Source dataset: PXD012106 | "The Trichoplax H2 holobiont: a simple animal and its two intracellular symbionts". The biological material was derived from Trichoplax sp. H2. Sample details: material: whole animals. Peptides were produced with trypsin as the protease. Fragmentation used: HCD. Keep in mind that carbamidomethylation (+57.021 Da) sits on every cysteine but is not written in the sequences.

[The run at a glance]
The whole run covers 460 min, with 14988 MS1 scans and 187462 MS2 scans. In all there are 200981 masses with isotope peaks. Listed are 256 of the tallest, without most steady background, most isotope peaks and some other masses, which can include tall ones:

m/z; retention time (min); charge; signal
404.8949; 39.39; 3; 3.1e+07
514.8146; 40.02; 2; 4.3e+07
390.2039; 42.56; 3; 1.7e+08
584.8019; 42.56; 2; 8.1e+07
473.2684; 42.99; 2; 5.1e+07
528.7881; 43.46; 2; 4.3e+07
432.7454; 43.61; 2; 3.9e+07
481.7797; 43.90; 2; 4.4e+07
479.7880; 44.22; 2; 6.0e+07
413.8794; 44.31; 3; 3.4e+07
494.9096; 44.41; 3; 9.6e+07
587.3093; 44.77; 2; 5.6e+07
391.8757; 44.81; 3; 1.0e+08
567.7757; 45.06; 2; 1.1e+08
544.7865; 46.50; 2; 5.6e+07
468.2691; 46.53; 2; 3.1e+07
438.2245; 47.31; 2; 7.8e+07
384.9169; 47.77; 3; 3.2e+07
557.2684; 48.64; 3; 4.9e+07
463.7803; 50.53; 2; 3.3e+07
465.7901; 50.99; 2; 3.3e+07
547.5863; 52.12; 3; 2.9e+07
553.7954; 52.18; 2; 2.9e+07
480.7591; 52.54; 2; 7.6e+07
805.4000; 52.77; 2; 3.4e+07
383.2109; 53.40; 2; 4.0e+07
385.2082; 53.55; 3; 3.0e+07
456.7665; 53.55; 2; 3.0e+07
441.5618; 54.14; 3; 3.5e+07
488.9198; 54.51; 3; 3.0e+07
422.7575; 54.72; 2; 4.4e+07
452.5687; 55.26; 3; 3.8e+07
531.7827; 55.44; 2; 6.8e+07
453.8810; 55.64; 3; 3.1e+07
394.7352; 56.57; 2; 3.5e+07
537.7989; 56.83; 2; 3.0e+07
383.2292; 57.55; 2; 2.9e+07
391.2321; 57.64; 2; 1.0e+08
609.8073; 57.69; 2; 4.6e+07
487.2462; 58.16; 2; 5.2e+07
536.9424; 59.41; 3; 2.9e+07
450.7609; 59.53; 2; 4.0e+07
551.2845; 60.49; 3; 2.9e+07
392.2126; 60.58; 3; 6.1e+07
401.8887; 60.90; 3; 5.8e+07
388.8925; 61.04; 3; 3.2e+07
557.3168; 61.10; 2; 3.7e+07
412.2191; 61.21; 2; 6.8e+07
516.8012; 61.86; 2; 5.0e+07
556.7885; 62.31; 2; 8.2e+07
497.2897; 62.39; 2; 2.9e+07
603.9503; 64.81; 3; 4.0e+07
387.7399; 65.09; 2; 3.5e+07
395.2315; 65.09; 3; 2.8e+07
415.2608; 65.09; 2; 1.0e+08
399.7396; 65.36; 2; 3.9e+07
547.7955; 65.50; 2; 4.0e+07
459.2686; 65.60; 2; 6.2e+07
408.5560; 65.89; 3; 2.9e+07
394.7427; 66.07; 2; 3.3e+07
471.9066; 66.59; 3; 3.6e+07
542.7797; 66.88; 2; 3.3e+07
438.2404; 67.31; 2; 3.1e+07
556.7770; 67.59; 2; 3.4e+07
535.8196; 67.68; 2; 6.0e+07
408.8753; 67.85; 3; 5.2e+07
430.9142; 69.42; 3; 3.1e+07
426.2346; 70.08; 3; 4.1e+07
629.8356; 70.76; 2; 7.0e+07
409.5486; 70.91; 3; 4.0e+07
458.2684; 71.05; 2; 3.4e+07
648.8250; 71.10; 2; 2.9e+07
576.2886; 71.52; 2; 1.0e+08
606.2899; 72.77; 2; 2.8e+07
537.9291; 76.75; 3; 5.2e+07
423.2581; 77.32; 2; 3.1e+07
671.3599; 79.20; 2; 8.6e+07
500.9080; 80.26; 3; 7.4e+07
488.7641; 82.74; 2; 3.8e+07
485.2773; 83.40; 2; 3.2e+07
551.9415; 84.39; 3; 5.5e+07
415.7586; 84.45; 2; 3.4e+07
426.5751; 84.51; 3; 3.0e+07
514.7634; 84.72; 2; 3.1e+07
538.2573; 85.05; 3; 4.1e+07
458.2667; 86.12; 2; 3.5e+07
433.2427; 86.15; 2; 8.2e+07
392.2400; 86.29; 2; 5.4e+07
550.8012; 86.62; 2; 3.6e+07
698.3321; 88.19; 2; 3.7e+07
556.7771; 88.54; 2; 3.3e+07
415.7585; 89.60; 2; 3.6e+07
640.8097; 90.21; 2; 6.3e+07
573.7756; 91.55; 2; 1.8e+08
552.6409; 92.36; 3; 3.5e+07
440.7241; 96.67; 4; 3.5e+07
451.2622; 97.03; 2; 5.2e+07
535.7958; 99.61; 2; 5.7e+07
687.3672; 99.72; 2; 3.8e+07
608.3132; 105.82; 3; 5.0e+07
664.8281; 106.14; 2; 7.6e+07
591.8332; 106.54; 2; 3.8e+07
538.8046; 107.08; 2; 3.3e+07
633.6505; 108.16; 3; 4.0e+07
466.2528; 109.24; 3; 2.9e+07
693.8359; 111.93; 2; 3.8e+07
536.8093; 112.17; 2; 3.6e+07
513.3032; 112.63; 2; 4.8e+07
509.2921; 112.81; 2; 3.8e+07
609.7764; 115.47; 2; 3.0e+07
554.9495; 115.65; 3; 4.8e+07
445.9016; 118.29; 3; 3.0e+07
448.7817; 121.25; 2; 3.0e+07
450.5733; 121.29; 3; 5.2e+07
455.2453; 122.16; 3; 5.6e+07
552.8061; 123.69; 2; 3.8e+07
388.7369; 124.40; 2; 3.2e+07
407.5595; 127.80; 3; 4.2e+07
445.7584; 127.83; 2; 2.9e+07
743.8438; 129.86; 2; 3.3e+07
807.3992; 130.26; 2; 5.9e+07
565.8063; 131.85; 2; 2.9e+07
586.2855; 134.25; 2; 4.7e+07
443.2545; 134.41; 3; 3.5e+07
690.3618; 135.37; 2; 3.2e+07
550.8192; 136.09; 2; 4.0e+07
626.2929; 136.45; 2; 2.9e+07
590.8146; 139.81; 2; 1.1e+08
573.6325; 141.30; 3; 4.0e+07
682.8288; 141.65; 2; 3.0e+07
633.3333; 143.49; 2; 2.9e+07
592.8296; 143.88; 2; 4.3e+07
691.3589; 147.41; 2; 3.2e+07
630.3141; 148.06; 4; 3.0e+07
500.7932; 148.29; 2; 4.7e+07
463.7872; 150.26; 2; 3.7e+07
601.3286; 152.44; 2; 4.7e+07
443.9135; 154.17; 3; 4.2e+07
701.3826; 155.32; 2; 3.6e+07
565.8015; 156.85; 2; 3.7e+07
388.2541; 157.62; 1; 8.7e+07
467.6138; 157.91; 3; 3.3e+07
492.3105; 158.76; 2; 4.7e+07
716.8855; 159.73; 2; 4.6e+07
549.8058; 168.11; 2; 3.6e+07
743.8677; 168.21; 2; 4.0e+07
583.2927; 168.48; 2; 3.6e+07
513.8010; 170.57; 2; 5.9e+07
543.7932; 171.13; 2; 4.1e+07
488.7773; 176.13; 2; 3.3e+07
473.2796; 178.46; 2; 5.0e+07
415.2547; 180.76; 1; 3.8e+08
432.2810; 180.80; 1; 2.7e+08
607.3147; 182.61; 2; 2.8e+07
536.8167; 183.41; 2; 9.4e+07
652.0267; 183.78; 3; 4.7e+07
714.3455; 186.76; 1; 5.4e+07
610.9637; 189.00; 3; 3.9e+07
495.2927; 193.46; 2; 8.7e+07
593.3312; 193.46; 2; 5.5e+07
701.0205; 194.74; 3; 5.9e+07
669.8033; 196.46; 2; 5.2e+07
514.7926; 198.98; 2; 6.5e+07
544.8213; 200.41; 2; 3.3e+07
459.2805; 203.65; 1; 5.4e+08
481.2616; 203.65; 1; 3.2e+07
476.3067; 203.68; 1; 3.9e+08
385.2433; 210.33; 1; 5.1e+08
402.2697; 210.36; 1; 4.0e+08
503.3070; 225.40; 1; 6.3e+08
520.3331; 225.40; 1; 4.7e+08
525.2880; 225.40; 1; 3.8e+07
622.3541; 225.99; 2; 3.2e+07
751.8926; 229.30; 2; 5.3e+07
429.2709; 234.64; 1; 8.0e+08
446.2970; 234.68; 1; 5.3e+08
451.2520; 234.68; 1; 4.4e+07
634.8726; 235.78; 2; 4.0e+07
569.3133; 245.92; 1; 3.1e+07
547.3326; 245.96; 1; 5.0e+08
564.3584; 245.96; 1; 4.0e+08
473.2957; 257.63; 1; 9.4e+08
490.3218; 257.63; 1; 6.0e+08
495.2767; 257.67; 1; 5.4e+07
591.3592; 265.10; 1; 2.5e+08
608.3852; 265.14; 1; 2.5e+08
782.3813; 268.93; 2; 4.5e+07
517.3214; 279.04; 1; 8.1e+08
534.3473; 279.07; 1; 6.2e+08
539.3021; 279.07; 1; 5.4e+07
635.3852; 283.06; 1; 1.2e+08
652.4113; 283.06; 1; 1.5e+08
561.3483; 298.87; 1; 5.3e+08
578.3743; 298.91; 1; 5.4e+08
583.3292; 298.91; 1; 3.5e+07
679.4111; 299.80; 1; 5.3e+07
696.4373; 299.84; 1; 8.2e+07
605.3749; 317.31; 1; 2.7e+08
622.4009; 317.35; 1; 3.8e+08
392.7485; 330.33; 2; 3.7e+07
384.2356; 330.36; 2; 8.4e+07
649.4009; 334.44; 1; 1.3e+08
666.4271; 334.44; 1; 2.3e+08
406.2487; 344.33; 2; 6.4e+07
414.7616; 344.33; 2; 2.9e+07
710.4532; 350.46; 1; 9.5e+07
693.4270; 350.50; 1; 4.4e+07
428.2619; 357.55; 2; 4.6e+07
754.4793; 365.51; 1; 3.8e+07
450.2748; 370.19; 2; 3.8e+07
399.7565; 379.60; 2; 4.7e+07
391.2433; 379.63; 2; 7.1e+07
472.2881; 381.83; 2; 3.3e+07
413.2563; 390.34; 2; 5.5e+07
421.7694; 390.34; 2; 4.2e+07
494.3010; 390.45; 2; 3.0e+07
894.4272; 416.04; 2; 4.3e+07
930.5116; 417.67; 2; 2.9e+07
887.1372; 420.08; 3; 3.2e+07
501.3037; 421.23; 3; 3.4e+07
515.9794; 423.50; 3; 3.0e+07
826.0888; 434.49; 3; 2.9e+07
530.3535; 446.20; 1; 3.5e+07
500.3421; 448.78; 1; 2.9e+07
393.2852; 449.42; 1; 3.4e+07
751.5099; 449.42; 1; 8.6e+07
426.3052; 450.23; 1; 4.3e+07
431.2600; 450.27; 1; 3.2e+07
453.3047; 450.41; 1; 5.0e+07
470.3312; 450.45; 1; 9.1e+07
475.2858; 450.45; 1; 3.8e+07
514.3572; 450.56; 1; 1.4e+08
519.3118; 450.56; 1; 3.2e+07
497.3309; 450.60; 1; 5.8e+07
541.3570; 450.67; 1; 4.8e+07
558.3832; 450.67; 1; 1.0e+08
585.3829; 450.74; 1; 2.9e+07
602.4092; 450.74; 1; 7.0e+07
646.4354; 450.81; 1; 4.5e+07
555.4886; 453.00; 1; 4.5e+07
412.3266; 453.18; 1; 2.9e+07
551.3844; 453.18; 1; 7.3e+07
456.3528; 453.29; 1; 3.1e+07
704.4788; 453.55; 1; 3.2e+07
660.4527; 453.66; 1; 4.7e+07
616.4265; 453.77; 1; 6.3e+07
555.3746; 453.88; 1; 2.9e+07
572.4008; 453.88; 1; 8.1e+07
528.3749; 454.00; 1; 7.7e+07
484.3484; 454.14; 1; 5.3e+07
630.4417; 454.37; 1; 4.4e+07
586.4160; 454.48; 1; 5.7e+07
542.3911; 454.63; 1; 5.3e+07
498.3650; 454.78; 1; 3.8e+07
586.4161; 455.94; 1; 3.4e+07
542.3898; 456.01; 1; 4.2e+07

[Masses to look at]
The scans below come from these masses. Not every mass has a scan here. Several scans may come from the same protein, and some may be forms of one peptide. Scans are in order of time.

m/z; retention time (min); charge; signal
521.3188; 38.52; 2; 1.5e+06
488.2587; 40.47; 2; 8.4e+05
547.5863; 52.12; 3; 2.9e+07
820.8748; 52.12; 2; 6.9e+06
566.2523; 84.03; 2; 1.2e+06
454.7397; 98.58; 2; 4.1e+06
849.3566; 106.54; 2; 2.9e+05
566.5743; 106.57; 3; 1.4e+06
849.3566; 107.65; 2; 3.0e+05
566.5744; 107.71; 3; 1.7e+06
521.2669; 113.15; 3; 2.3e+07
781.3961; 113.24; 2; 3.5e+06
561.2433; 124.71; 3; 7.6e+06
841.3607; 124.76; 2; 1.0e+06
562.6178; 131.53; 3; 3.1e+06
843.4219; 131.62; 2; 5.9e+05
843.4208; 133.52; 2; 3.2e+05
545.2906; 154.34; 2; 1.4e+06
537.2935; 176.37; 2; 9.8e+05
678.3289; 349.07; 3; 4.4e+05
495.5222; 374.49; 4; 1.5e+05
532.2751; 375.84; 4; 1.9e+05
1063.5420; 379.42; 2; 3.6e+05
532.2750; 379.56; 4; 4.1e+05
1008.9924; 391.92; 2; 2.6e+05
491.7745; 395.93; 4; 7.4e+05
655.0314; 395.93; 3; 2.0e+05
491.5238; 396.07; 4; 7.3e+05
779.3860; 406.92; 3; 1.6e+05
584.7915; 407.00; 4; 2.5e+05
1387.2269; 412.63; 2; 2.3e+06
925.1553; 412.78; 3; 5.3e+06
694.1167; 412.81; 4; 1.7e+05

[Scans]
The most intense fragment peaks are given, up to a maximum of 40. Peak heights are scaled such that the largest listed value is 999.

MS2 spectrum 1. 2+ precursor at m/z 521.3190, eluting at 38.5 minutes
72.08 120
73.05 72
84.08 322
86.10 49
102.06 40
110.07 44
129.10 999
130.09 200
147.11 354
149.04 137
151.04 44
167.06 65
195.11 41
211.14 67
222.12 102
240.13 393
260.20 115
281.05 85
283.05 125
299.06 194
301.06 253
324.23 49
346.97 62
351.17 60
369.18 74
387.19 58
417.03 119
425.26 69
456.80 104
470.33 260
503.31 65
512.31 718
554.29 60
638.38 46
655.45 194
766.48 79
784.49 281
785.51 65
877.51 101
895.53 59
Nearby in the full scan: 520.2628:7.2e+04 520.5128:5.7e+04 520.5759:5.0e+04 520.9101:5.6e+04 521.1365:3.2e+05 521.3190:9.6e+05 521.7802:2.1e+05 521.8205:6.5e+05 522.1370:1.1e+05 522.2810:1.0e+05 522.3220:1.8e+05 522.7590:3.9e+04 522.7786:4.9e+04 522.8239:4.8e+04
Assignments:
147.11,y1 +K
260.20,y2 +L
470.33,y4 +PL
655.45,y6 +GK
784.49,y7 +E
456.80,y8++ +K
387.19,b3 +EKE
895.53,b8
129.10,y1-H2O
130.09,y1-NH3
766.48,y7-H2O
240.13,b2-H2O
369.18,b3-H2O
554.29,b5-H2O
877.51,b8-H2O
102.06,a1
512.31,precursor-H2O++
211.14,int PL
324.23,int PLL
84.08,immonium K-NH3
86.10,immonium L/I
Possible sequences: {"EKEGKPLLK": "confident, 99%"}

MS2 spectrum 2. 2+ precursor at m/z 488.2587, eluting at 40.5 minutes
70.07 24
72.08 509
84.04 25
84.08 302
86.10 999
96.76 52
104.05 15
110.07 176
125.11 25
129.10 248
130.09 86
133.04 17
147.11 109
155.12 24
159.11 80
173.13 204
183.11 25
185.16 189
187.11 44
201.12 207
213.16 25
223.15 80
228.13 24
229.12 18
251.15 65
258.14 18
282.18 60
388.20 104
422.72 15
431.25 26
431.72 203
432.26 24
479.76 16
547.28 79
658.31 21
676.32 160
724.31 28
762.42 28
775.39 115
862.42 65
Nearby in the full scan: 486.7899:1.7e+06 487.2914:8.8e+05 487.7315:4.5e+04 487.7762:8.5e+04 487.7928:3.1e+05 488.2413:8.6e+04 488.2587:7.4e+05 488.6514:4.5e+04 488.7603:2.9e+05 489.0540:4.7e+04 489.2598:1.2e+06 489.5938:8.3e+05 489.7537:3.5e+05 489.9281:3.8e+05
Assignments:
147.11,y1 +K
547.28,y4 +DRE
676.32,y5 +E
775.39,y6 +V
388.20,y6++
862.42,y7 +S
431.72,y7++
201.12,b2 +LS
129.10,y1-H2O
130.09,y1-NH3
258.14,y2-H2O
658.31,y5-H2O
183.11,b2-H2O
282.18,b3-H2O
173.13,a2
159.11,int SV-CO
187.11,int SV
229.12,int VE
72.08,immonium V
84.04,immonium E-H2O
84.08,immonium K-NH3
86.10,immonium L/I
Possible sequences: {"LSVEDREK": "confident, 99%"}

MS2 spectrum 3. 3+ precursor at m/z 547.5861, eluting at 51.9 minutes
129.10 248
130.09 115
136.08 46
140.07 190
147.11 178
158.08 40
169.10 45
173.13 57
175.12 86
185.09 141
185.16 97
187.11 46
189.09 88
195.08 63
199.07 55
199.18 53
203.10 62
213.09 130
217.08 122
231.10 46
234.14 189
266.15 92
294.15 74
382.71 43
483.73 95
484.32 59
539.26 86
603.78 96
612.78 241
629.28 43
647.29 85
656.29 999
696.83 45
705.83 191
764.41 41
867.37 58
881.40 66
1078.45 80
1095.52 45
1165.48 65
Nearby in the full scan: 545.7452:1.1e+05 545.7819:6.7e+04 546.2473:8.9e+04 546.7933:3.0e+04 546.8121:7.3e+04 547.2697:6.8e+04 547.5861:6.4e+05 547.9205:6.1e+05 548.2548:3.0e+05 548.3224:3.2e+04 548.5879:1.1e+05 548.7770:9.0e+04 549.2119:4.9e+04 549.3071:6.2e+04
Assignments:
147.11,y1 +K
234.14,y2 +S
764.41,y6
382.71,y6++
483.73,y8++ +SD
612.78,y10++ +EE
656.29,y11++ +S
705.83,y12++ +V
231.10,b2 +ET
129.10,y1-H2O
130.09,y1-NH3
539.26,y9-H2O++
603.78,y10-H2O++
647.29,y11-H2O++
696.83,y12-H2O++
213.09,b2-H2O
203.10,a2
169.10,int VS-H2O
187.11,int VS
189.09,int SE-CO
199.07,int SE-H2O
217.08,int SE
Possible sequences: {"ETVSEESDRTCLSK": "confident, 99%"}

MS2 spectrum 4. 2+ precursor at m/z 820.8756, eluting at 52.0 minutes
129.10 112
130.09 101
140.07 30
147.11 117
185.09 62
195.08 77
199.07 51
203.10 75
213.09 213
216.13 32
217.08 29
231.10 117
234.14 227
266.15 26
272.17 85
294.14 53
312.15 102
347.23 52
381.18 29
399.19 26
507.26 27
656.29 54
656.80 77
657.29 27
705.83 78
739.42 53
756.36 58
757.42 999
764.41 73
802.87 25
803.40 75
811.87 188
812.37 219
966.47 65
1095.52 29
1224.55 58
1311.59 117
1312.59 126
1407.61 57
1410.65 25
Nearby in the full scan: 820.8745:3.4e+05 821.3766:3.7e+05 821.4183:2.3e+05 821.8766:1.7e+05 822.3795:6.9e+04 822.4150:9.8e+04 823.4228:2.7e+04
Same neutral mass as scan 3, in a different charge state and at about the same time. The peaks in common include that scan's b2, y1, y2, y6, y11++ and y12++.
Assignments:
147.11,y1 +K
234.14,y2 +S
347.23,y3 +L
507.26,y4 +C
764.41,y6 +RT
966.47,y8 +SD
1095.52,y9 +E
1224.55,y10 +E
1311.59,y11 +S
656.29,y11++
1410.65,y12 +V
705.83,y12++
756.36,y13++ +T
231.10,b2 +ET
1407.61,b12
129.10,y1-H2O
130.09,y1-NH3
216.13,y2-H2O
213.09,b2-H2O
312.15,b3-H2O
399.19,b4-H2O
203.10,a2
811.87,precursor-H2O++
812.37,precursor-NH3++
199.07,int SE-H2O
217.08,int SE
1312.59,y11 isotope
Possible sequences: {"ETVSEESDRTCLSK": "confident, 99%"}

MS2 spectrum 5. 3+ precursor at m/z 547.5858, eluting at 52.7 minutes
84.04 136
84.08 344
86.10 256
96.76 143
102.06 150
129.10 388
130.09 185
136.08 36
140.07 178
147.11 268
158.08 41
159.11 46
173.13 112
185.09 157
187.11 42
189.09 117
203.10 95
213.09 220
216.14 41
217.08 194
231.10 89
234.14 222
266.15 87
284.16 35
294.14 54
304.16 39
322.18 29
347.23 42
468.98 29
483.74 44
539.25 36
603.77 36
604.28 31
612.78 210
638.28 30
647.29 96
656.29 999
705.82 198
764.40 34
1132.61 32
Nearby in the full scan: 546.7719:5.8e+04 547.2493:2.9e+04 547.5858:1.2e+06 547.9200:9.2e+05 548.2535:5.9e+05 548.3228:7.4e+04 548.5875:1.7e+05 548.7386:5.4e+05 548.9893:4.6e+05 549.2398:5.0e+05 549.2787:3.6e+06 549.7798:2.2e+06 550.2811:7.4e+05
The same precursor as scan 3. Shared peaks include scan 3's b2, y1, y2, y6, y8++, y10++, y11++ and y12++.
Assignments:
147.11,y1 +K
234.14,y2 +S
347.23,y3 +L
764.40,y6 +RTC
483.74,y8++ +SD
612.78,y10++ +EE
656.29,y11++ +S
705.82,y12++ +V
231.10,b2 +ET
129.10,y1-H2O
130.09,y1-NH3
216.14,y2-H2O
539.25,y9-H2O++
603.77,y10-H2O++
647.29,y11-H2O++
213.09,b2-H2O
102.06,a1
203.10,a2
159.11,int VS-CO
187.11,int VS
189.09,int SE-CO
217.08,int SE
84.04,immonium E-H2O
84.08,immonium K-NH3
86.10,immonium L/I
Possible sequences: {"ETVSEESDRTCLSK": "confident, 99%"}

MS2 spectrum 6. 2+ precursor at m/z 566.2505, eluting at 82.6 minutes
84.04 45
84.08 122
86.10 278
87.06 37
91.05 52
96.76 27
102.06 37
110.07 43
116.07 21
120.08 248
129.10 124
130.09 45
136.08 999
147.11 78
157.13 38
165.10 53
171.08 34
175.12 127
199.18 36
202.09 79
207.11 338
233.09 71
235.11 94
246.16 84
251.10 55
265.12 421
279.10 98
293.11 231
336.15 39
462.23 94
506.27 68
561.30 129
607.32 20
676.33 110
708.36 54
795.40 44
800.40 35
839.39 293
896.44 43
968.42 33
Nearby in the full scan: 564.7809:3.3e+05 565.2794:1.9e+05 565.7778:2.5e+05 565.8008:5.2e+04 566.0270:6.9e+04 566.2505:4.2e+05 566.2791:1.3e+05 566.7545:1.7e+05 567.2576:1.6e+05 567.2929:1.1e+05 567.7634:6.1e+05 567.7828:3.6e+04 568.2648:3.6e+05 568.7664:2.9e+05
Assignments:
175.12,y1 +R
246.16,y2 +A
462.23,y4 +SE
561.30,y5 +V
676.33,y6 +D
839.39,y7 +Y
293.11,b2 +YE
265.12,a2
251.10,int YD-CO
279.10,int YD
84.04,immonium E-H2O
102.06,immonium E
136.08,immonium Y
Possible sequences: {"YEYDVSEAR": "confident, 99%"}
Probable co-eluting peptide: SFTSTTPAYR/2 at m/z 565.78, with b2 235.11, b3 336.15, y4 506.27, y5 607.32, y6 708.36, y7 795.40

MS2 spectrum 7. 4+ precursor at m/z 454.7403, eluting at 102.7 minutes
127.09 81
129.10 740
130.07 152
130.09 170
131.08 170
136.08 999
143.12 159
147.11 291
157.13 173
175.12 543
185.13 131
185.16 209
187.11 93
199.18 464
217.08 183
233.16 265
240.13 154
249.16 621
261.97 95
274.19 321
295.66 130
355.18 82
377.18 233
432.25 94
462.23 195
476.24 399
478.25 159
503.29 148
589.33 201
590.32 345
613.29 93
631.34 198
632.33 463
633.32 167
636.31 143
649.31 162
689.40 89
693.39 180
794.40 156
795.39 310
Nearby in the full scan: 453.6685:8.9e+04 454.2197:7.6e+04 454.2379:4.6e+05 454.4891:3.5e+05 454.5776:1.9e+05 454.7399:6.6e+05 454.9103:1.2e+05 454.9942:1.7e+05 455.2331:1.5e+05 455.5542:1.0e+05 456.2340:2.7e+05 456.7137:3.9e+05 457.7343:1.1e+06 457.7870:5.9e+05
Assignments:
147.11,y1 +K
503.29,y4 +EAR
590.32,y5 +S
295.66,y5++
689.40,y6 +V
129.10,y1-H2O
130.09,y1-NH3
199.18,a2
136.08,immonium Y
Possible sequences: {"LLAEKYEYDVSEARK isolated at M+2": "likely, 80%", "something unlisted": "unlikely, 20%"}

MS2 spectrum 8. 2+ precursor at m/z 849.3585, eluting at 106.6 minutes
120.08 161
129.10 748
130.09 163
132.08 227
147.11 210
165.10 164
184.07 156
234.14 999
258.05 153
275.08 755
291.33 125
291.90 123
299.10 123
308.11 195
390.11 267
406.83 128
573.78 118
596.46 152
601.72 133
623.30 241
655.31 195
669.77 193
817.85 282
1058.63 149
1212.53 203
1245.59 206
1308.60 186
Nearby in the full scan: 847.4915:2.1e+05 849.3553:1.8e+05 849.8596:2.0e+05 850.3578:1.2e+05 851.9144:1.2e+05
Assignments:
147.11,y1 +K
234.14,y2 +S
1308.60,y11
275.08,b2 +NC
390.11,b3 +D
601.72,b10++
129.10,y1-H2O
130.09,y1-NH3
258.05,b2-NH3
Possible sequences: {"NCDPTGHLCM[Oxidation]YVSK": "probable, 90%"}

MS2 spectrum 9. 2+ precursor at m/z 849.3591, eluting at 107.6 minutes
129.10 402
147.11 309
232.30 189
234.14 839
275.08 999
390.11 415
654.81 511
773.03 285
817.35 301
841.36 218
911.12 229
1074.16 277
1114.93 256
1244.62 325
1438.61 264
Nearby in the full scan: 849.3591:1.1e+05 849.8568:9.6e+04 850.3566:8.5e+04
The same precursor as scan 8. The peaks in common include that scan's b2, b3, y1 and y2.
Assignments:
147.11,y1 +K
234.14,y2 +S
654.81,y11++
275.08,b2 +NC
390.11,b3 +D
129.10,y1-H2O
817.35,precursor-CH4SO++
Possible sequences: {"NCDPTGHLCM[Oxidation]YVSK": "probable, 90%"}

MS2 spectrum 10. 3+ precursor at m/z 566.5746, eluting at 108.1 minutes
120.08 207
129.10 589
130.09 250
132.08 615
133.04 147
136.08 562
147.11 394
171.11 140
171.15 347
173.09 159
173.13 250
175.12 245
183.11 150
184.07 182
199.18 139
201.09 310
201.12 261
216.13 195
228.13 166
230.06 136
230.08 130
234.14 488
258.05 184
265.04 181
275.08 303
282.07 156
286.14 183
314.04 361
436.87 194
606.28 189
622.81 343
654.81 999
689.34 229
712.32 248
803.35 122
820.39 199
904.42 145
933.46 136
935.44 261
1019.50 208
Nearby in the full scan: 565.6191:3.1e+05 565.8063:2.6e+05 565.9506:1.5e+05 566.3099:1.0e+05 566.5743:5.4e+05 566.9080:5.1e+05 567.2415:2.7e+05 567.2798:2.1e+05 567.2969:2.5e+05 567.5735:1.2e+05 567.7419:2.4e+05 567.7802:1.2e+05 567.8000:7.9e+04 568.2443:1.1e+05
Same neutral mass as scan 8, at another charge. Recurring here: that scan's b2, y1 and y2.
Assignments:
147.11,y1 +K
234.14,y2 +S
803.35,y6
606.28,y10++
654.81,y11++ +P
436.87,y11+++
712.32,y12++ +D
275.08,b2 +NC
129.10,y1-H2O
130.09,y1-NH3
216.13,y2-H2O
622.81,y11-CH4SO++
258.05,b2-NH3
133.04,immonium C(cam)
136.08,immonium Y
Possible sequences: {"NCDPTGHLCM[Oxidation]YVSK": "probable, 90%"}

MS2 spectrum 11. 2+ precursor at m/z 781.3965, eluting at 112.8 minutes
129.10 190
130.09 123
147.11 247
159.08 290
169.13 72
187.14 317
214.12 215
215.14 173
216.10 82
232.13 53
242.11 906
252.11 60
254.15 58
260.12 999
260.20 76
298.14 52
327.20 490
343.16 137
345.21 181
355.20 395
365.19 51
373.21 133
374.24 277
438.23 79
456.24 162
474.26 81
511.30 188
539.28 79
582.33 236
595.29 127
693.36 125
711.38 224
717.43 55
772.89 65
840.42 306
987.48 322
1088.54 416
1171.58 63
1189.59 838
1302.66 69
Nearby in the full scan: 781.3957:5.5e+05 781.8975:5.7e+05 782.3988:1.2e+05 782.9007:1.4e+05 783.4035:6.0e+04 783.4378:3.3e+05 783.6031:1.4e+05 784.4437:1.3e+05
Assignments:
147.11,y1 +K
260.20,y2 +L
374.24,y3 +N
511.30,y4 +H
582.33,y5 +A
711.38,y6 +E
840.42,y7 +E
987.48,y8 +F
1088.54,y9 +T
1189.59,y10 +T
595.29,y10++
1302.66,y11 +I
159.08,b2 +TG
260.12,b3 +T
373.21,b4 +I
474.26,b5 +T
129.10,y1-H2O
130.09,y1-NH3
1171.58,y10-H2O
242.11,b3-H2O
355.20,b4-H2O
456.24,b5-H2O
232.13,a3
345.21,a4
187.14,int TI-CO
215.14,int TI
252.11,int HN
365.19,int HNL
Possible sequences: {"TGTITTFEEAHNLK": "confident, 99%"}

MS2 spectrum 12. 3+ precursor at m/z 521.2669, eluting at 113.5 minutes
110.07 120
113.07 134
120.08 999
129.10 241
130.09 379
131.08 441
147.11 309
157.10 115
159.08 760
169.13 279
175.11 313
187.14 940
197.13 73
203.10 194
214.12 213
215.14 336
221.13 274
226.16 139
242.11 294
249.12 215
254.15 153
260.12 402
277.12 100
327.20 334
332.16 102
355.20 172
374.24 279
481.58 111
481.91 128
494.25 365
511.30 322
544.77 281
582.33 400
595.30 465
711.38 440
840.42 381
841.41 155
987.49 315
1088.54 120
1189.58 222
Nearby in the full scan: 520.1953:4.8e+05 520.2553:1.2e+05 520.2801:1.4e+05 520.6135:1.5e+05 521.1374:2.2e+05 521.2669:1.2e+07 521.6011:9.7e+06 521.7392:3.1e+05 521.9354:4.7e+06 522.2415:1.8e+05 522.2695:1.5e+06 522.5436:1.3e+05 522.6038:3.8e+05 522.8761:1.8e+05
Same neutral mass as scan 11, in a different charge state. The peaks in common include that scan's y4, y5, y6, y7, y8, y9, y10 and y10++.
Assignments:
147.11,y1 +K
374.24,y3 +NL
511.30,y4 +H
582.33,y5 +A
711.38,y6 +E
840.42,y7 +E
987.49,y8 +F
494.25,y8++
1088.54,y9 +T
544.77,y9++
1189.58,y10 +T
595.30,y10++
159.08,b2 +TG
260.12,b3 +T
129.10,y1-H2O
130.09,y1-NH3
242.11,b3-H2O
355.20,b4-H2O
131.08,a2
175.11,int TT-CO
187.14,int TI-CO
197.13,int TI-H2O
203.10,int TT
215.14,int TI
221.13,int TF-CO
249.12,int TF
277.12,int FE
110.07,immonium H
120.08,immonium F
Possible sequences: {"TGTITTFEEAHNLK": "confident, 99%"}

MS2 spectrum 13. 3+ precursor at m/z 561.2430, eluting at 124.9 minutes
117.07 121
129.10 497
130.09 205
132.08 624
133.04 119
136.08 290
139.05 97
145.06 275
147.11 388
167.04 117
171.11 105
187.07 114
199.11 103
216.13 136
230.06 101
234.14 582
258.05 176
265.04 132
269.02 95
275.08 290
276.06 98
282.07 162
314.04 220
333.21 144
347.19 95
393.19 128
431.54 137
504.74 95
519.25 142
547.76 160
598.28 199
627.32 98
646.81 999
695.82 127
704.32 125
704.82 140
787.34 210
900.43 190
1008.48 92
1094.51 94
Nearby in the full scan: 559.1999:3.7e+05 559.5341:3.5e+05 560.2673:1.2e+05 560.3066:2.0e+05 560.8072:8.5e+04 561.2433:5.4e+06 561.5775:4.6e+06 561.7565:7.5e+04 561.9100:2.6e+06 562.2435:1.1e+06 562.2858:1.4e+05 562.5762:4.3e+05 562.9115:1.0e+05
Compared with scan 10, this peptide measures about 15.99 Da lighter. Shared peaks include that scan's b2, y1 and y2. Shifted by that mass, divided by the ion's charge: that scan's y6 to 787.34, y10++ to 598.28, y11++ to 646.81, y11+++ to 431.54, y12++ to 704.32.
Assignments:
147.11,y1 +K
234.14,y2 +S
333.21,y3 +V
627.32,y5 +MY
787.34,y6 +C
900.43,y7 +L
519.25,y8++ +H
1094.51,y9 +G
547.76,y9++
598.28,y10++ +T
646.81,y11++ +P
431.54,y11+++
704.32,y12++ +D
275.08,b2 +NC
129.10,y1-H2O
130.09,y1-NH3
216.13,y2-H2O
258.05,b2-NH3
171.11,int PT-CO
199.11,int PT
276.06,int CD
393.19,int PTGH
133.04,immonium C(cam)
136.08,immonium Y
704.82,y12++ isotope
Possible sequences: {"NCDPTGHLCMYVSK": "confident, 99%"}

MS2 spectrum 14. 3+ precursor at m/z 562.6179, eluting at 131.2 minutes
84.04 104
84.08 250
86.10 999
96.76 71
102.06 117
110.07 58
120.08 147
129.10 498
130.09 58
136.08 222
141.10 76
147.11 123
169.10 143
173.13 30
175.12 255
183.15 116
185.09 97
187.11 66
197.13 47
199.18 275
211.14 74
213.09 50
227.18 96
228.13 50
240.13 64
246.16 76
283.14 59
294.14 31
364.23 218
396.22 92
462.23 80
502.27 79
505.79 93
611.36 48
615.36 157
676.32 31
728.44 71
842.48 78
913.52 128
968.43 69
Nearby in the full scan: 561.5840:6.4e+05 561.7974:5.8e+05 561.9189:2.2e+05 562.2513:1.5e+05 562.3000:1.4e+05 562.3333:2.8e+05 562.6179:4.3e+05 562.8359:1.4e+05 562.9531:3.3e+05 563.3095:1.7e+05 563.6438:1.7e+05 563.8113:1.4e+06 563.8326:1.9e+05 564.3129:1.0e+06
Against scan 6, this peptide measures about 554.35 Da heavier. Recurring here: scan 6's y1, y2, y4 and y6.
Assignments:
175.12,y1 +R
246.16,y2 +A
462.23,y4 +SE
676.32,y6 +DV
968.43,y8 +EY
227.18,b2 +LL
199.18,a2
84.04,immonium E-H2O
84.08,immonium K-NH3
86.10,immonium L/I
102.06,immonium E
136.08,immonium Y
Possible sequences: {"LLAEKYEYDVSEAR": "probable, 90%"}

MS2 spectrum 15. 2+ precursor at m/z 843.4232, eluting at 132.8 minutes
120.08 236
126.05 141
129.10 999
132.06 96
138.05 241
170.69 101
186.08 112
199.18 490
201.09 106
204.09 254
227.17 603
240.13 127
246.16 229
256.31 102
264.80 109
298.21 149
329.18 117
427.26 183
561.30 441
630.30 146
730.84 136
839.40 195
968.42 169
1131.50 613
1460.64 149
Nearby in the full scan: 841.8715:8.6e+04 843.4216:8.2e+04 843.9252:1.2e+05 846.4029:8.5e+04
The same neutral mass as scan 14, in a different charge state, but 2 min later. The peaks in common include that scan's b2, y2 and y8.
Assignments:
246.16,y2 +AR
561.30,y5 +VSE
839.40,y7 +YD
968.42,y8 +E
1131.50,y9 +Y
630.30,y10++ +K
227.17,b2 +LL
298.21,b3 +A
427.26,b4 +E
199.18,a2
201.09,int AE
329.18,int AEK
Possible sequences: {"LLAEKYEYDVSEAR": "confident, 99%"}

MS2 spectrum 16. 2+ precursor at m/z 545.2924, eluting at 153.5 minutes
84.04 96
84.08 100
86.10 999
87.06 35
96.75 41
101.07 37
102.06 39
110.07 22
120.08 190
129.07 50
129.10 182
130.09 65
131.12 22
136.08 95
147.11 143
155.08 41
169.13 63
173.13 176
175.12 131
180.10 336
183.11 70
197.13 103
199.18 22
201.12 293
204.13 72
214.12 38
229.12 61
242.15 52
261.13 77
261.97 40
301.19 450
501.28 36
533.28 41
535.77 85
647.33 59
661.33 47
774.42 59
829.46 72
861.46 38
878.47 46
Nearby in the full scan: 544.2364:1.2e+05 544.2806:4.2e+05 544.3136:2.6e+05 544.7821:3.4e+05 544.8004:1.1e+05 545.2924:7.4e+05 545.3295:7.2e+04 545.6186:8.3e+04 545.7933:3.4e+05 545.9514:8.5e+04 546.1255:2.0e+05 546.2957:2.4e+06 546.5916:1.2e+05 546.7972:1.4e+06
Assignments:
147.11,y1 +K
204.13,y2 +G
301.19,y3 +P
829.46,y8
261.13,b2 +IM[Oxidation]
129.10,y1-H2O
130.09,y1-NH3
197.13,b2-CH4SO
155.08,int GP
84.08,immonium K-NH3
86.10,immonium L/I
87.06,immonium N
120.08,immonium F
Possible sequences: {"IM[Oxidation]GPNFIPGK": "probable, 90%"}

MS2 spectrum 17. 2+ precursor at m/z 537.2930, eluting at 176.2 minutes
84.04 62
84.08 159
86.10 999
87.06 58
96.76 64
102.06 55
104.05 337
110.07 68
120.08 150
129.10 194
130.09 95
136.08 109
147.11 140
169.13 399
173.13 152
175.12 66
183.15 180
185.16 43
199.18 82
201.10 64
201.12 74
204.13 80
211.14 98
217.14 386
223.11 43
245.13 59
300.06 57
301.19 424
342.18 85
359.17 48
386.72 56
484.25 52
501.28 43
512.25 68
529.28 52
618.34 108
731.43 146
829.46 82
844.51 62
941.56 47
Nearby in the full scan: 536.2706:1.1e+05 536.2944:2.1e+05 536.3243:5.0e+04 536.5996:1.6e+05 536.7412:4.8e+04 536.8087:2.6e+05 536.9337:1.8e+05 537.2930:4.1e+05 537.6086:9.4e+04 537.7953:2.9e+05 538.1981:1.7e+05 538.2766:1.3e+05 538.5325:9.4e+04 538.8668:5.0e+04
Against scan 16, the neutral mass is about 16.00 Da lighter. Shared peaks include scan 16's y1, y2, y3 and y8. Shifted by that mass: that scan's b2 to 245.13.
Assignments:
147.11,y1 +K
204.13,y2 +G
301.19,y3 +P
386.72,y7++
829.46,y8 +G
245.13,b2 +IM
129.10,y1-H2O
130.09,y1-NH3
217.14,a2
183.15,int IP-CO
211.14,int IP
359.17,int PNF
84.08,immonium K-NH3
86.10,immonium L/I
87.06,immonium N
104.05,immonium M
120.08,immonium F
Possible sequences: {"IMGPNFIPGK": "confident, 99%"}

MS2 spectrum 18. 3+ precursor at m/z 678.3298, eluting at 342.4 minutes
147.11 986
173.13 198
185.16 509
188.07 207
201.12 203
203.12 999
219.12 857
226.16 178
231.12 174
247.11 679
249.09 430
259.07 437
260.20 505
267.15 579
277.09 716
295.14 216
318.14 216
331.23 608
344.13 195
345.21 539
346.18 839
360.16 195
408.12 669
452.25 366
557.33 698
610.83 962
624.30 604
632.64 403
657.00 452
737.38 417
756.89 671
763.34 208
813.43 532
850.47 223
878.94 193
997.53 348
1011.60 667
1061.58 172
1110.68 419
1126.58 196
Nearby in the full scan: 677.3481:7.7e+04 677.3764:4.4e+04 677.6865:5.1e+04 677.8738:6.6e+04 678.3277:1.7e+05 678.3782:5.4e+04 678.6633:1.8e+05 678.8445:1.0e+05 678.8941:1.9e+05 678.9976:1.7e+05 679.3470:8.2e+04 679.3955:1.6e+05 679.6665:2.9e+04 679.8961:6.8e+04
Assignments:
147.11,y1 +K
260.20,y2 +I
331.23,y3 +A
610.83,y12++
756.89,y14++ +YE
813.43,y15++ +L
878.94,y16++ +M
277.09,b2 +M[Oxidation]E
408.12,b3 +M
259.07,b2-H2O
344.13,b3-CH4SO
249.09,a2
657.00,precursor-CH4SO+++
Possible sequences: {"M[Oxidation]EMLYEGPHDDALALAIK": "probable, 90%"}
Probable co-eluting peptide: MVEFILGDTGFK/2 at m/z 678.85, with b2 231.12, b3 360.16, y4 452.25, y6 624.30, y7 737.38, y8 850.47, y9 997.53, y10 1126.58

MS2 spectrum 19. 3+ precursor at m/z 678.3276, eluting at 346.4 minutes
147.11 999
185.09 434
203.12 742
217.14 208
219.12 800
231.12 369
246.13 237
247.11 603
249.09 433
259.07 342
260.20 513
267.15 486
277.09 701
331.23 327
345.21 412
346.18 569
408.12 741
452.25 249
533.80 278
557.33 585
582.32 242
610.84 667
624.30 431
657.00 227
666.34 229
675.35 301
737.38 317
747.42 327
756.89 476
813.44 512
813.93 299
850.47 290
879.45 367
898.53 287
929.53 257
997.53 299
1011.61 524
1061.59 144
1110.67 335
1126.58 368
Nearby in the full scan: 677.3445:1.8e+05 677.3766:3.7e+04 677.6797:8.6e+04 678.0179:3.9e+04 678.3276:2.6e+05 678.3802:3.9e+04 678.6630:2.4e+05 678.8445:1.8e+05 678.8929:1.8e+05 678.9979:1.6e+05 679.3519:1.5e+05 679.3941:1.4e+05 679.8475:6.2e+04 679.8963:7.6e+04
The same precursor as scan 18, but 4 min later. Shared peaks include scan 18's b2, b3, y1, y2, y3, y12++, y14++ and y15++.
Assignments:
147.11,y1 +K
260.20,y2 +I
331.23,y3 +A
929.53,y9
533.80,y10++ +H
582.32,y11++ +P
610.84,y12++ +G
675.35,y13++ +E
756.89,y14++ +Y
813.44,y15++ +L
277.09,b2 +M[Oxidation]E
408.12,b3 +M
666.34,y13-H2O++
259.07,b2-H2O
249.09,a2
657.00,precursor-CH4SO+++
Possible sequences: {"M[Oxidation]EMLYEGPHDDALALAIK": "confident, 98%"}
Probable co-eluting peptide: MVEFILGDTGFK/2 at m/z 678.84, with b2 231.12, y4 452.25, y6 624.30, y7 737.38, y8 850.47, y9 997.53, y10 1126.58

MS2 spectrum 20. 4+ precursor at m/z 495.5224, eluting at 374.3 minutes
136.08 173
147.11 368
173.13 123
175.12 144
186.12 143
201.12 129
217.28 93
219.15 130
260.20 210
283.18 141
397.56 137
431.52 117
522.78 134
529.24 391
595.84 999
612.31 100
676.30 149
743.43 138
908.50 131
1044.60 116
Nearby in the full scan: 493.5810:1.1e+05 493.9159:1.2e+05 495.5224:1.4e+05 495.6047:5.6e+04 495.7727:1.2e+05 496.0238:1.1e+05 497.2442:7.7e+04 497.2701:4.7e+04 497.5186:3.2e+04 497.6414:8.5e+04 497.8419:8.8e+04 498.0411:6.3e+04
Assignments:
147.11,y1 +K
260.20,y2 +L
908.50,y7
595.84,y10++ +PGK
397.56,y10+++
529.24,b5
186.12,int GK
283.18,int PGK
136.08,immonium Y
Possible sequences: {"IM[Oxidation]GPNFIPGKKEDLYLK": "probable, 90%"}

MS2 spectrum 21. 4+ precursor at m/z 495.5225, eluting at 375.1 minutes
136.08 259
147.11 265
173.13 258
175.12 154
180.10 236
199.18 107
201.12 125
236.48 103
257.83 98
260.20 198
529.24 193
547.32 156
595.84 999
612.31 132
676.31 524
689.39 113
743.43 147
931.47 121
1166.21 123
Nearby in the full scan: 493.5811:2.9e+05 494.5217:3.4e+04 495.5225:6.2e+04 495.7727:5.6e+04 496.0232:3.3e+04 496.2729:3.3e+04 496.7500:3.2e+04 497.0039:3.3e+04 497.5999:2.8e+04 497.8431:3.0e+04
Same precursor as scan 20. Shared peaks include that scan's b5, y1, y2 and y10++.
Assignments:
147.11,y1 +K
260.20,y2 +L
547.32,y9++
595.84,y10++ +P
529.24,b5
676.31,b6 +F
136.08,immonium Y
Possible sequences: {"IM[Oxidation]GPNFIPGKKEDLYLK": "probable, 90%"}

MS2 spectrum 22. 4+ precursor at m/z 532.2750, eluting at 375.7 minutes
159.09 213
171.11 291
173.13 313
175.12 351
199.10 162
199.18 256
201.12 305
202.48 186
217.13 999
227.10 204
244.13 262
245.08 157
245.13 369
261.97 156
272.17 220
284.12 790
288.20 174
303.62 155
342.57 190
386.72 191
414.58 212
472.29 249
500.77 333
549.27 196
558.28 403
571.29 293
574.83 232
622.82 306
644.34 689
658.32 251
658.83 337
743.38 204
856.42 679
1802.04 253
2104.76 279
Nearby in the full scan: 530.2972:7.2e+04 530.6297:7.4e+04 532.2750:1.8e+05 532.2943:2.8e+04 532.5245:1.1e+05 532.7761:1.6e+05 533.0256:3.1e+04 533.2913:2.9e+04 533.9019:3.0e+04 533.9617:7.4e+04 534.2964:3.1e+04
Assignments:
175.12,y1 +R
272.17,y2 +P
472.29,y4 +VT
644.34,y6 +GD
386.72,y7++ +K
500.77,y9++ +ID
558.28,y10++ +D
622.82,y11++ +E
658.32,y12++ +A
743.38,y14++ +GL
856.42,y16++ +PE
571.29,y16+++
171.11,b2 +AV
549.27,y10-H2O++
173.13,int VT-CO
201.12,int VT
217.13,int PF-CO
227.10,int PE
244.13,int DK
245.08,int ED
245.13,int PF
284.12,int PEG
Possible sequences: {"AVPFPEGLAEDIDKGDVTPR": "confident, 99%"}

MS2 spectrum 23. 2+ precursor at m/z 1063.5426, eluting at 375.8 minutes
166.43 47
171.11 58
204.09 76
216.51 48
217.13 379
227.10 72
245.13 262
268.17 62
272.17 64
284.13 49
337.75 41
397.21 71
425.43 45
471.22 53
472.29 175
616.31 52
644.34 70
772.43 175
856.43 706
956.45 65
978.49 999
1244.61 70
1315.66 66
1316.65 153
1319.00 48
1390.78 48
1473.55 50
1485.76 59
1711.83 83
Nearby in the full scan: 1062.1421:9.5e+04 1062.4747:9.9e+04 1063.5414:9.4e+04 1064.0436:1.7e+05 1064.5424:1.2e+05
Same neutral mass as scan 22, in a different charge state and at about the same time. The peaks in common include that scan's b2, y2, y4, y6 and y16++.
Assignments:
272.17,y2 +PR
472.29,y4 +VT
644.34,y6 +GD
772.43,y7 +K
1244.61,y11
1315.66,y12 +A
1485.76,y14 +GL
1711.83,y16 +PE
856.43,y16++
978.49,y18++ +PF
171.11,b2 +AV
268.17,b3 +P
217.13,int PF-CO
227.10,int PE
245.13,int PF
284.13,int PEG
397.21,int PEGL
471.22,int PFPE
Possible sequences: {"AVPFPEGLAEDIDKGDVTPR": "confident, 99%"}

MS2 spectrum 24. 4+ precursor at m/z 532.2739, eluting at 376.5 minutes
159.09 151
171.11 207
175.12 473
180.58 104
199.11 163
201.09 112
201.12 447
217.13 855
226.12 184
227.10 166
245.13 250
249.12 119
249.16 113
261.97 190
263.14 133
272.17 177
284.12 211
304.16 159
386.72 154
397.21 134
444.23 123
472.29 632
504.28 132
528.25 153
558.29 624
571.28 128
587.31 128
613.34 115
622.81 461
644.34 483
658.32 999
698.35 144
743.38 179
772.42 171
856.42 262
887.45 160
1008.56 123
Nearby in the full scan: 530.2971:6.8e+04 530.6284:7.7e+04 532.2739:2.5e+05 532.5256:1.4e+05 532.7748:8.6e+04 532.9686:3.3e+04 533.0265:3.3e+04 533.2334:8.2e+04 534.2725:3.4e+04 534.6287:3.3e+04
The same neutral mass as scan 23, in a different charge state. Recurring here: that scan's b2, y2, y4, y6, y7 and y16++.
Assignments:
175.12,y1 +R
272.17,y2 +P
472.29,y4 +VT
587.31,y5 +D
644.34,y6 +G
772.42,y7 +K
386.72,y7++
887.45,y8 +D
444.23,y8++
558.29,y10++ +DI
622.81,y11++ +E
658.32,y12++ +A
743.38,y14++ +GL
856.42,y16++ +PE
571.28,y16+++
171.11,b2 +AV
698.35,b7
199.11,int TP
201.09,int AE
201.12,int VT
217.13,int PF-CO
227.10,int PE
245.13,int PF
284.12,int PEG
397.21,int PEGL
Possible sequences: {"AVPFPEGLAEDIDKGDVTPR": "confident, 99%"}

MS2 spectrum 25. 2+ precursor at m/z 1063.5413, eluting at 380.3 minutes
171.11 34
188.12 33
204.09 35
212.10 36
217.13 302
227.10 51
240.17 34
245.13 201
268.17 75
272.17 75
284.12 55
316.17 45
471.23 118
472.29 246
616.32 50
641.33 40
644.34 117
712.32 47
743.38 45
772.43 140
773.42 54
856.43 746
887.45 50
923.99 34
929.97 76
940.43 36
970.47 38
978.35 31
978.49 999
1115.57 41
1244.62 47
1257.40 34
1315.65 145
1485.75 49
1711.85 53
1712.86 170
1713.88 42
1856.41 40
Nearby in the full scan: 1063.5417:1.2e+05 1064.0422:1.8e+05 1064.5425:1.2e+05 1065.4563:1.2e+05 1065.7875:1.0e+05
Same neutral mass as scan 24, in a different charge state, but 4 min later. Recurring here: that scan's b2, y2, y4, y6, y7, y8, y14++ and y16++.
Assignments:
272.17,y2 +PR
472.29,y4 +VT
644.34,y6 +GD
772.43,y7 +K
887.45,y8 +D
1115.57,y10 +DI
1244.62,y11 +E
1315.65,y12 +A
1485.75,y14 +GL
743.38,y14++
1711.85,y16 +PE
856.43,y16++
929.97,y17++ +F
978.49,y18++ +P
171.11,b2 +AV
268.17,b3 +P
641.33,b6 +FPE
240.17,a3
217.13,int PF-CO
227.10,int PE
245.13,int PF
284.12,int PEG
471.23,int PFPE
Possible sequences: {"AVPFPEGLAEDIDKGDVTPR": "confident, 99%"}

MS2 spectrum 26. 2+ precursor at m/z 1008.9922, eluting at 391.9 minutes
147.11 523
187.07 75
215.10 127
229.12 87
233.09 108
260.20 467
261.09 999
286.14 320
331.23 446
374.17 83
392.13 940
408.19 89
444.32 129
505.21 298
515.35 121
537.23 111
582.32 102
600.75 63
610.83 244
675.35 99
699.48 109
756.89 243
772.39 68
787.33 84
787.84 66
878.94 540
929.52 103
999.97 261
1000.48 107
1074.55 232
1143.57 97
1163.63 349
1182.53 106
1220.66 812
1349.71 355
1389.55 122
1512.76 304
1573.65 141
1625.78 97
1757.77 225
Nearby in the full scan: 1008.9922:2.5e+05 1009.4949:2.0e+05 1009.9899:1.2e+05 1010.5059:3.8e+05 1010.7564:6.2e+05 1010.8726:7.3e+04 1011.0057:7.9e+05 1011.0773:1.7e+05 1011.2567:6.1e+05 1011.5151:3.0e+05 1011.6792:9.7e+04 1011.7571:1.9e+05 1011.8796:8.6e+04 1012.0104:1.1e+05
Against scan 19, the neutral mass is about 15.99 Da lighter. Shared peaks include that scan's y1, y2, y3, y9, y11++, y12++, y13++ and y14++. Shifted by that mass: scan 19's b2 to 261.09, b3 to 392.13.
Assignments:
147.11,y1 +K
260.20,y2 +I
331.23,y3 +A
444.32,y4 +L
515.35,y5 +A
699.48,y7 +AL
929.52,y9 +DD
1163.63,y11 +PH
582.32,y11++
1220.66,y12 +G
610.83,y12++
1349.71,y13 +E
675.35,y13++
1512.76,y14 +Y
756.89,y14++
878.94,y16++ +ML
261.09,b2 +ME
392.13,b3 +M
505.21,b4 +L
1389.55,b12
1573.65,b14 +LA
787.33,b14++
1757.77,b16 +LA
233.09,a2
999.97,precursor-H2O++
1000.48,precursor-NH3++
187.07,int EG
374.17,int EML
408.19,int MLY
537.23,int EMLY
Possible sequences: {"MEMLYEGPHDDALALAIK": "confident, 99%"}

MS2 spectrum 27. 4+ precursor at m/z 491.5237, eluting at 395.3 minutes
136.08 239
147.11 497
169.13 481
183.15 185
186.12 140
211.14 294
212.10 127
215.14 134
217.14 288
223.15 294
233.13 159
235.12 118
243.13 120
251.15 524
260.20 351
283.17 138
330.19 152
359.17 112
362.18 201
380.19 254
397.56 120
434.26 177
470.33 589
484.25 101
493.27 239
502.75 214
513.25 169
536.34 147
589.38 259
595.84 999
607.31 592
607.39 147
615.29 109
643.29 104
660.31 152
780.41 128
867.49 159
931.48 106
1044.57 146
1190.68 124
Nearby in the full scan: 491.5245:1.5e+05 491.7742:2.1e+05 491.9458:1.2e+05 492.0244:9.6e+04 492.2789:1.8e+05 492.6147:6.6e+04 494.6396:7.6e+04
Against scan 20, this peptide measures about 15.99 Da lighter. Shared peaks include scan 20's y1, y2, y10++ and y10+++. Moved by the same mass: scan 20's b5 to 513.25.
Assignments:
147.11,y1 +K
260.20,y2 +L
536.34,y4 +LY
780.41,y6 +ED
1190.68,y10
595.84,y10++
397.56,y10+++
513.25,b5
660.31,b6 +F
643.29,b6-NH3
217.14,a2
283.17,int PGK
359.17,int PNF
136.08,immonium Y
Possible sequences: {"IMGPNFIPGKKEDLYLK": "probable, 90%"}
Probable co-eluting peptide: HLEINPYHPLIK/3 at m/z 491.95, with b2 251.15, b3 380.19, y4 470.33, b4 493.27, y5 607.39

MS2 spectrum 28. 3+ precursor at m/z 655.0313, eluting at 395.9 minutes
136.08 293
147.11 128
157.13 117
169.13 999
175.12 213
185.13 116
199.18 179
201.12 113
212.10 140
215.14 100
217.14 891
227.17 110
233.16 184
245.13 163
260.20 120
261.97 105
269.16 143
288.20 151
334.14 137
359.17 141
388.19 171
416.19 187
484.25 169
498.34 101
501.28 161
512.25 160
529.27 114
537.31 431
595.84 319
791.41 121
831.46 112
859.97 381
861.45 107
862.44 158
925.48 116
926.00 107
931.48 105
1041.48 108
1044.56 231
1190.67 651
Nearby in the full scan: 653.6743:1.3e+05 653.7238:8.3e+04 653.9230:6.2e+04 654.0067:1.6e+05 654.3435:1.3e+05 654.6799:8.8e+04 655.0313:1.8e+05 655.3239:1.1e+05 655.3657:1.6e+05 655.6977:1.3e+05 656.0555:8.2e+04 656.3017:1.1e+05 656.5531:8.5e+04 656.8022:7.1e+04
Same neutral mass as scan 27, at another charge. Shared peaks include that scan's y1, y2, y10 and y10++.
Assignments:
147.11,y1 +K
260.20,y2 +L
1190.67,y10
595.84,y10++
831.46,y14++
859.97,y15++ +G
925.48,y16++ +M
245.13,b2 +IM
217.14,a2
359.17,int PNF
416.19,int GPNF
136.08,immonium Y
Possible sequences: {"IMGPNFIPGKKEDLYLK": "probable, 90%"}

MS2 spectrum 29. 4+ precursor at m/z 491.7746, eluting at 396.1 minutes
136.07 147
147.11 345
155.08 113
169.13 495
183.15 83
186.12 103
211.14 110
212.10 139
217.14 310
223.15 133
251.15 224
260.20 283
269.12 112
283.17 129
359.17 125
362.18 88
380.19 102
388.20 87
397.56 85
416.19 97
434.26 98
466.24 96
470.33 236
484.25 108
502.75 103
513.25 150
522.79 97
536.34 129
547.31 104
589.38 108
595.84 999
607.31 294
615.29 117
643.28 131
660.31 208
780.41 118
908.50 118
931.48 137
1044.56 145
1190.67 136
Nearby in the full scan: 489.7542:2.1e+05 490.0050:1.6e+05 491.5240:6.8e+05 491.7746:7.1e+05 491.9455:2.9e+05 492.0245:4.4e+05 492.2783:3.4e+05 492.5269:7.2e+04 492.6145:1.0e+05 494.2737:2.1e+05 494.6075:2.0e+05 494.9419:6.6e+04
Assignments:
147.11,y1 +K
260.20,y2 +L
536.34,y4 +LY
780.41,y6 +ED
908.50,y7 +K
547.31,y9++ +GK
1190.67,y10 +P
595.84,y10++
397.56,y10+++
513.25,b5
660.31,b6 +F
643.28,b6-NH3
217.14,a2
155.08,int GP
183.15,int IP-CO
186.12,int GK
211.14,int IP
212.10,int PN
269.12,int GPN
283.17,int PGK
359.17,int PNF
416.19,int GPNF
136.07,immonium Y
Possible sequences: {"IMGPNFIPGKKEDLYLK isolated at M+1": "confident, 99%"}

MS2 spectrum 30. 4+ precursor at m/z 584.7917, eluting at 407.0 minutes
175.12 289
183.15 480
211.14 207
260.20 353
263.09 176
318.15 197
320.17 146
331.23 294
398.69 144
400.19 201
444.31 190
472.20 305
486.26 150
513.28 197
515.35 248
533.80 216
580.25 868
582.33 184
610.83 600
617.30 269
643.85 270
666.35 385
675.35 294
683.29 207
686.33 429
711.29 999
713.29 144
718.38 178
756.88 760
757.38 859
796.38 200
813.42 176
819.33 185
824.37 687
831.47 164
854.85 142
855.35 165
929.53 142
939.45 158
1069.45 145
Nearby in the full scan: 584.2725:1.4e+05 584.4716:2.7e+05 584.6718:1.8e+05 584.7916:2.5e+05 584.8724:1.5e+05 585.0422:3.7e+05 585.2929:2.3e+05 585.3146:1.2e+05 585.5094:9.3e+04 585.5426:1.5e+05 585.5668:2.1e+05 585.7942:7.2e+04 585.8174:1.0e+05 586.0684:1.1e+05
Relative to scan 26, the neutral mass is about 319.17 Da heavier. Shared peaks include that scan's y2, y3, y4, y5, y9, y12++, y13++ and y14++. Shifted by that mass: that scan's b2 to 580.25 (b4 here), b3 to 711.29 (b5 here), b4 to 824.37 (b6 here).
Assignments:
260.20,y2 +IK
331.23,y3 +A
444.31,y4 +L
515.35,y5 +A
929.53,y9
533.80,y10++ +H
610.83,y12++ +GP
675.35,y13++ +E
756.88,y14++ +Y
813.42,y15++ +L
320.17,b2 +YR
580.25,b4 +ME
711.29,b5 +M
824.37,b6 +L
819.33,b13++
854.85,b14++ +A
666.35,y13-H2O++
683.29,a5
796.38,a6
757.38,y14++ isotope
855.35,b14++ isotope
Possible sequences: {"YRMEMLYEGPHDDALALAIK": "confident, 99%"}
Probable co-eluting peptide: SKNVGMPIMMMLHSDGSGDATATICHR/5 at m/z 584.27, with y1 175.12, y3 472.20, b5 486.26, b6 617.30, y5 686.33

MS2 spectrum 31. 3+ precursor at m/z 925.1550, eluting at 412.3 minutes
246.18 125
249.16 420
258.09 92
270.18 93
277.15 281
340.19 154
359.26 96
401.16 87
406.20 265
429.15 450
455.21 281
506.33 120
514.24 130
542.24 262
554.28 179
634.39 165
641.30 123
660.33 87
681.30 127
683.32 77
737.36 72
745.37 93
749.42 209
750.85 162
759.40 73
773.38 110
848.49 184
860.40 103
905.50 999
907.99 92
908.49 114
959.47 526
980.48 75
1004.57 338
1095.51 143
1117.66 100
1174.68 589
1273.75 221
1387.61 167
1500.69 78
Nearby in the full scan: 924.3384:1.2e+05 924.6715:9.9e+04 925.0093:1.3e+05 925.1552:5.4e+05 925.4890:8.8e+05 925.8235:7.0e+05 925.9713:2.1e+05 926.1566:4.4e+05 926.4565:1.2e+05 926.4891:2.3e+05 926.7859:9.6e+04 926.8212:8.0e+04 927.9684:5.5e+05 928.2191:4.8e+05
Assignments:
246.18,y2 +VK
359.26,y3 +L
506.33,y4 +F
634.39,y5 +Q
749.42,y6 +D
848.49,y7 +V
905.50,y8 +G
1004.57,y9 +V
1117.66,y10 +L
1174.68,y11 +G
1273.75,y12 +V
907.99,y17++
277.15,b2 +YI
406.20,b3 +E
745.37,b6 +PIE
860.40,b7 +D
959.47,b8 +V
1387.61,b12
1500.69,b13 +I
249.16,a2
258.09,int PC
270.18,int IVG
340.19,int IEP
429.15,int PCGN
455.21,int PIED
542.24,int PCGNI
554.28,int PIEDV
641.30,int PCGNIV
908.49,y17++ isotope
Possible sequences: {"YIEPIEDVPCGNIVGLVGVDQFLVK": "confident, 99%"}

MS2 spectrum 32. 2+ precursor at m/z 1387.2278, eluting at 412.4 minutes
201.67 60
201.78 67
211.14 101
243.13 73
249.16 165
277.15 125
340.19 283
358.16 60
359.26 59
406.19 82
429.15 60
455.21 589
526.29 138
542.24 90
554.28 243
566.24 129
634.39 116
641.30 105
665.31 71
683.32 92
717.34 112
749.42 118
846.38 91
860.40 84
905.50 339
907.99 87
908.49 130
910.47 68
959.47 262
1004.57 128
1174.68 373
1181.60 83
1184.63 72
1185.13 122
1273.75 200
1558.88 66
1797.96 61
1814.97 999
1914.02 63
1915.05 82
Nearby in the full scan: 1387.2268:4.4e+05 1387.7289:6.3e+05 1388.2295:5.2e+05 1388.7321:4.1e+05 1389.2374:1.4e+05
The same neutral mass as scan 31, in a different charge state and at about the same time. The peaks in common include scan 31's b8, y3, y5, y8, y9, y11, y12 and y17++.
Assignments:
359.26,y3 +LVK
634.39,y5 +QF
905.50,y8 +GVD
1004.57,y9 +V
1174.68,y11 +GL
1273.75,y12 +V
1814.97,y17
907.99,y17++
1184.63,y22++
277.15,b2 +YI
406.19,b3 +E
860.40,b7
959.47,b8 +V
1797.96,y17-NH3
249.16,a2
211.14,int PI
243.13,int IE
340.19,int IEP
358.16,int IED
429.15,int PCGN
455.21,int PIED
542.24,int PCGNI
554.28,int PIEDV
641.30,int PCGNIV
908.49,y17++ isotope
1185.13,y22++ isotope
Possible sequences: {"YIEPIEDVPCGNIVGLVGVDQFLVK": "probable, 90%"}

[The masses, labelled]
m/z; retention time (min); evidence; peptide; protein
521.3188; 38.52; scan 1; EKEGKPLLK; Tr-type G domain-containing protein (B3RSP1)
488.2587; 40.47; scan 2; LSVEDREK; Tr-type G domain-containing protein (B3RSP1)
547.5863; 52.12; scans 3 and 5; ETVSEESDRTCLSK; Tr-type G domain-containing protein (B3RSP1)
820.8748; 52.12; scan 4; ETVSEESDRTCLSK; Tr-type G domain-containing protein (B3RSP1)
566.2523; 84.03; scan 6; YEYDVSEAR; Tr-type G domain-containing protein (B3RSP1)
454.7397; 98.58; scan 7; LLAEKYEYDVSEARK isolated at M+2 (uncertain); Tr-type G domain-containing protein (B3RSP1), if the peptide is right
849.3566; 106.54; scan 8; NCDPTGHLCM[Oxidation]YVSK; Tr-type G domain-containing protein (B3RSP1)
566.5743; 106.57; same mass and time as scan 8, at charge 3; NCDPTGHLCM[Oxidation]YVSK; Tr-type G domain-containing protein (B3RSP1)
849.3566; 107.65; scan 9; NCDPTGHLCM[Oxidation]YVSK; Tr-type G domain-containing protein (B3RSP1)
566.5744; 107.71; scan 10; NCDPTGHLCM[Oxidation]YVSK; Tr-type G domain-containing protein (B3RSP1)
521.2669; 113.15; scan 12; TGTITTFEEAHNLK; Tr-type G domain-containing protein (B3RSP1)
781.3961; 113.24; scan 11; TGTITTFEEAHNLK; Tr-type G domain-containing protein (B3RSP1)
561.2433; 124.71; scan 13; NCDPTGHLCMYVSK; Tr-type G domain-containing protein (B3RSP1)
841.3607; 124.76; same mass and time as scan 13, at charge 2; NCDPTGHLCMYVSK; Tr-type G domain-containing protein (B3RSP1)
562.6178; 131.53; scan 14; LLAEKYEYDVSEAR; Tr-type G domain-containing protein (B3RSP1)
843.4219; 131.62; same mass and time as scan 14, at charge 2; LLAEKYEYDVSEAR; Tr-type G domain-containing protein (B3RSP1)
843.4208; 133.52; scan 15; LLAEKYEYDVSEAR; Tr-type G domain-containing protein (B3RSP1)
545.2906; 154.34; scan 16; IM[Oxidation]GPNFIPGK; Tr-type G domain-containing protein (B3RSP1)
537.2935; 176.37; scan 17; IMGPNFIPGK; Tr-type G domain-containing protein (B3RSP1)
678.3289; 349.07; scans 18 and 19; M[Oxidation]EMLYEGPHDDALALAIK; Tr-type G domain-containing protein (B3RSP1)
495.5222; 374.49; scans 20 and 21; IM[Oxidation]GPNFIPGKKEDLYLK; Tr-type G domain-containing protein (B3RSP1)
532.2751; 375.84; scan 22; AVPFPEGLAEDIDKGDVTPR; Tr-type G domain-containing protein (B3RSP1)
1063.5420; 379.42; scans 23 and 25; AVPFPEGLAEDIDKGDVTPR; Tr-type G domain-containing protein (B3RSP1)
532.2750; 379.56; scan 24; AVPFPEGLAEDIDKGDVTPR; Tr-type G domain-containing protein (B3RSP1)
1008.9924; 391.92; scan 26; MEMLYEGPHDDALALAIK; Tr-type G domain-containing protein (B3RSP1)
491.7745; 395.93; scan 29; IMGPNFIPGKKEDLYLK isolated at M+1; Tr-type G domain-containing protein (B3RSP1)
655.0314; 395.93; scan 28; IMGPNFIPGKKEDLYLK; Tr-type G domain-containing protein (B3RSP1)
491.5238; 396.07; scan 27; IMGPNFIPGKKEDLYLK; Tr-type G domain-containing protein (B3RSP1)
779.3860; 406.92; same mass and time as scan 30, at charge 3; YRMEMLYEGPHDDALALAIK; Tr-type G domain-containing protein (B3RSP1)
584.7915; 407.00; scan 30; YRMEMLYEGPHDDALALAIK; Tr-type G domain-containing protein (B3RSP1)
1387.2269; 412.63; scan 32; YIEPIEDVPCGNIVGLVGVDQFLVK; Tr-type G domain-containing protein (B3RSP1)
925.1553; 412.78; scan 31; YIEPIEDVPCGNIVGLVGVDQFLVK; Tr-type G domain-containing protein (B3RSP1)
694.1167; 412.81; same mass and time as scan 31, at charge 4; YIEPIEDVPCGNIVGLVGVDQFLVK; Tr-type G domain-containing protein (B3RSP1)

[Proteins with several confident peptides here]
- Scans 1, 2, 3, 4, 5, 6, 8, 9, 10, 11, 12, 13, 14, 15, 16, 17, 18, 19, 20, 21, 22, 23, 24, 25, 26, 27, 28, 29, 30, 31 and 32: 13 peptides of Tr-type G domain-containing protein (TRIADDRAFT_37398, B3RSP1, Trichoplax adhaerens). These scans cover residues 293-307, 337-370, 399-415, 427-465, 551-564, 576-595 and 604-617 of its 828 residues. Scan 7 may belong here too.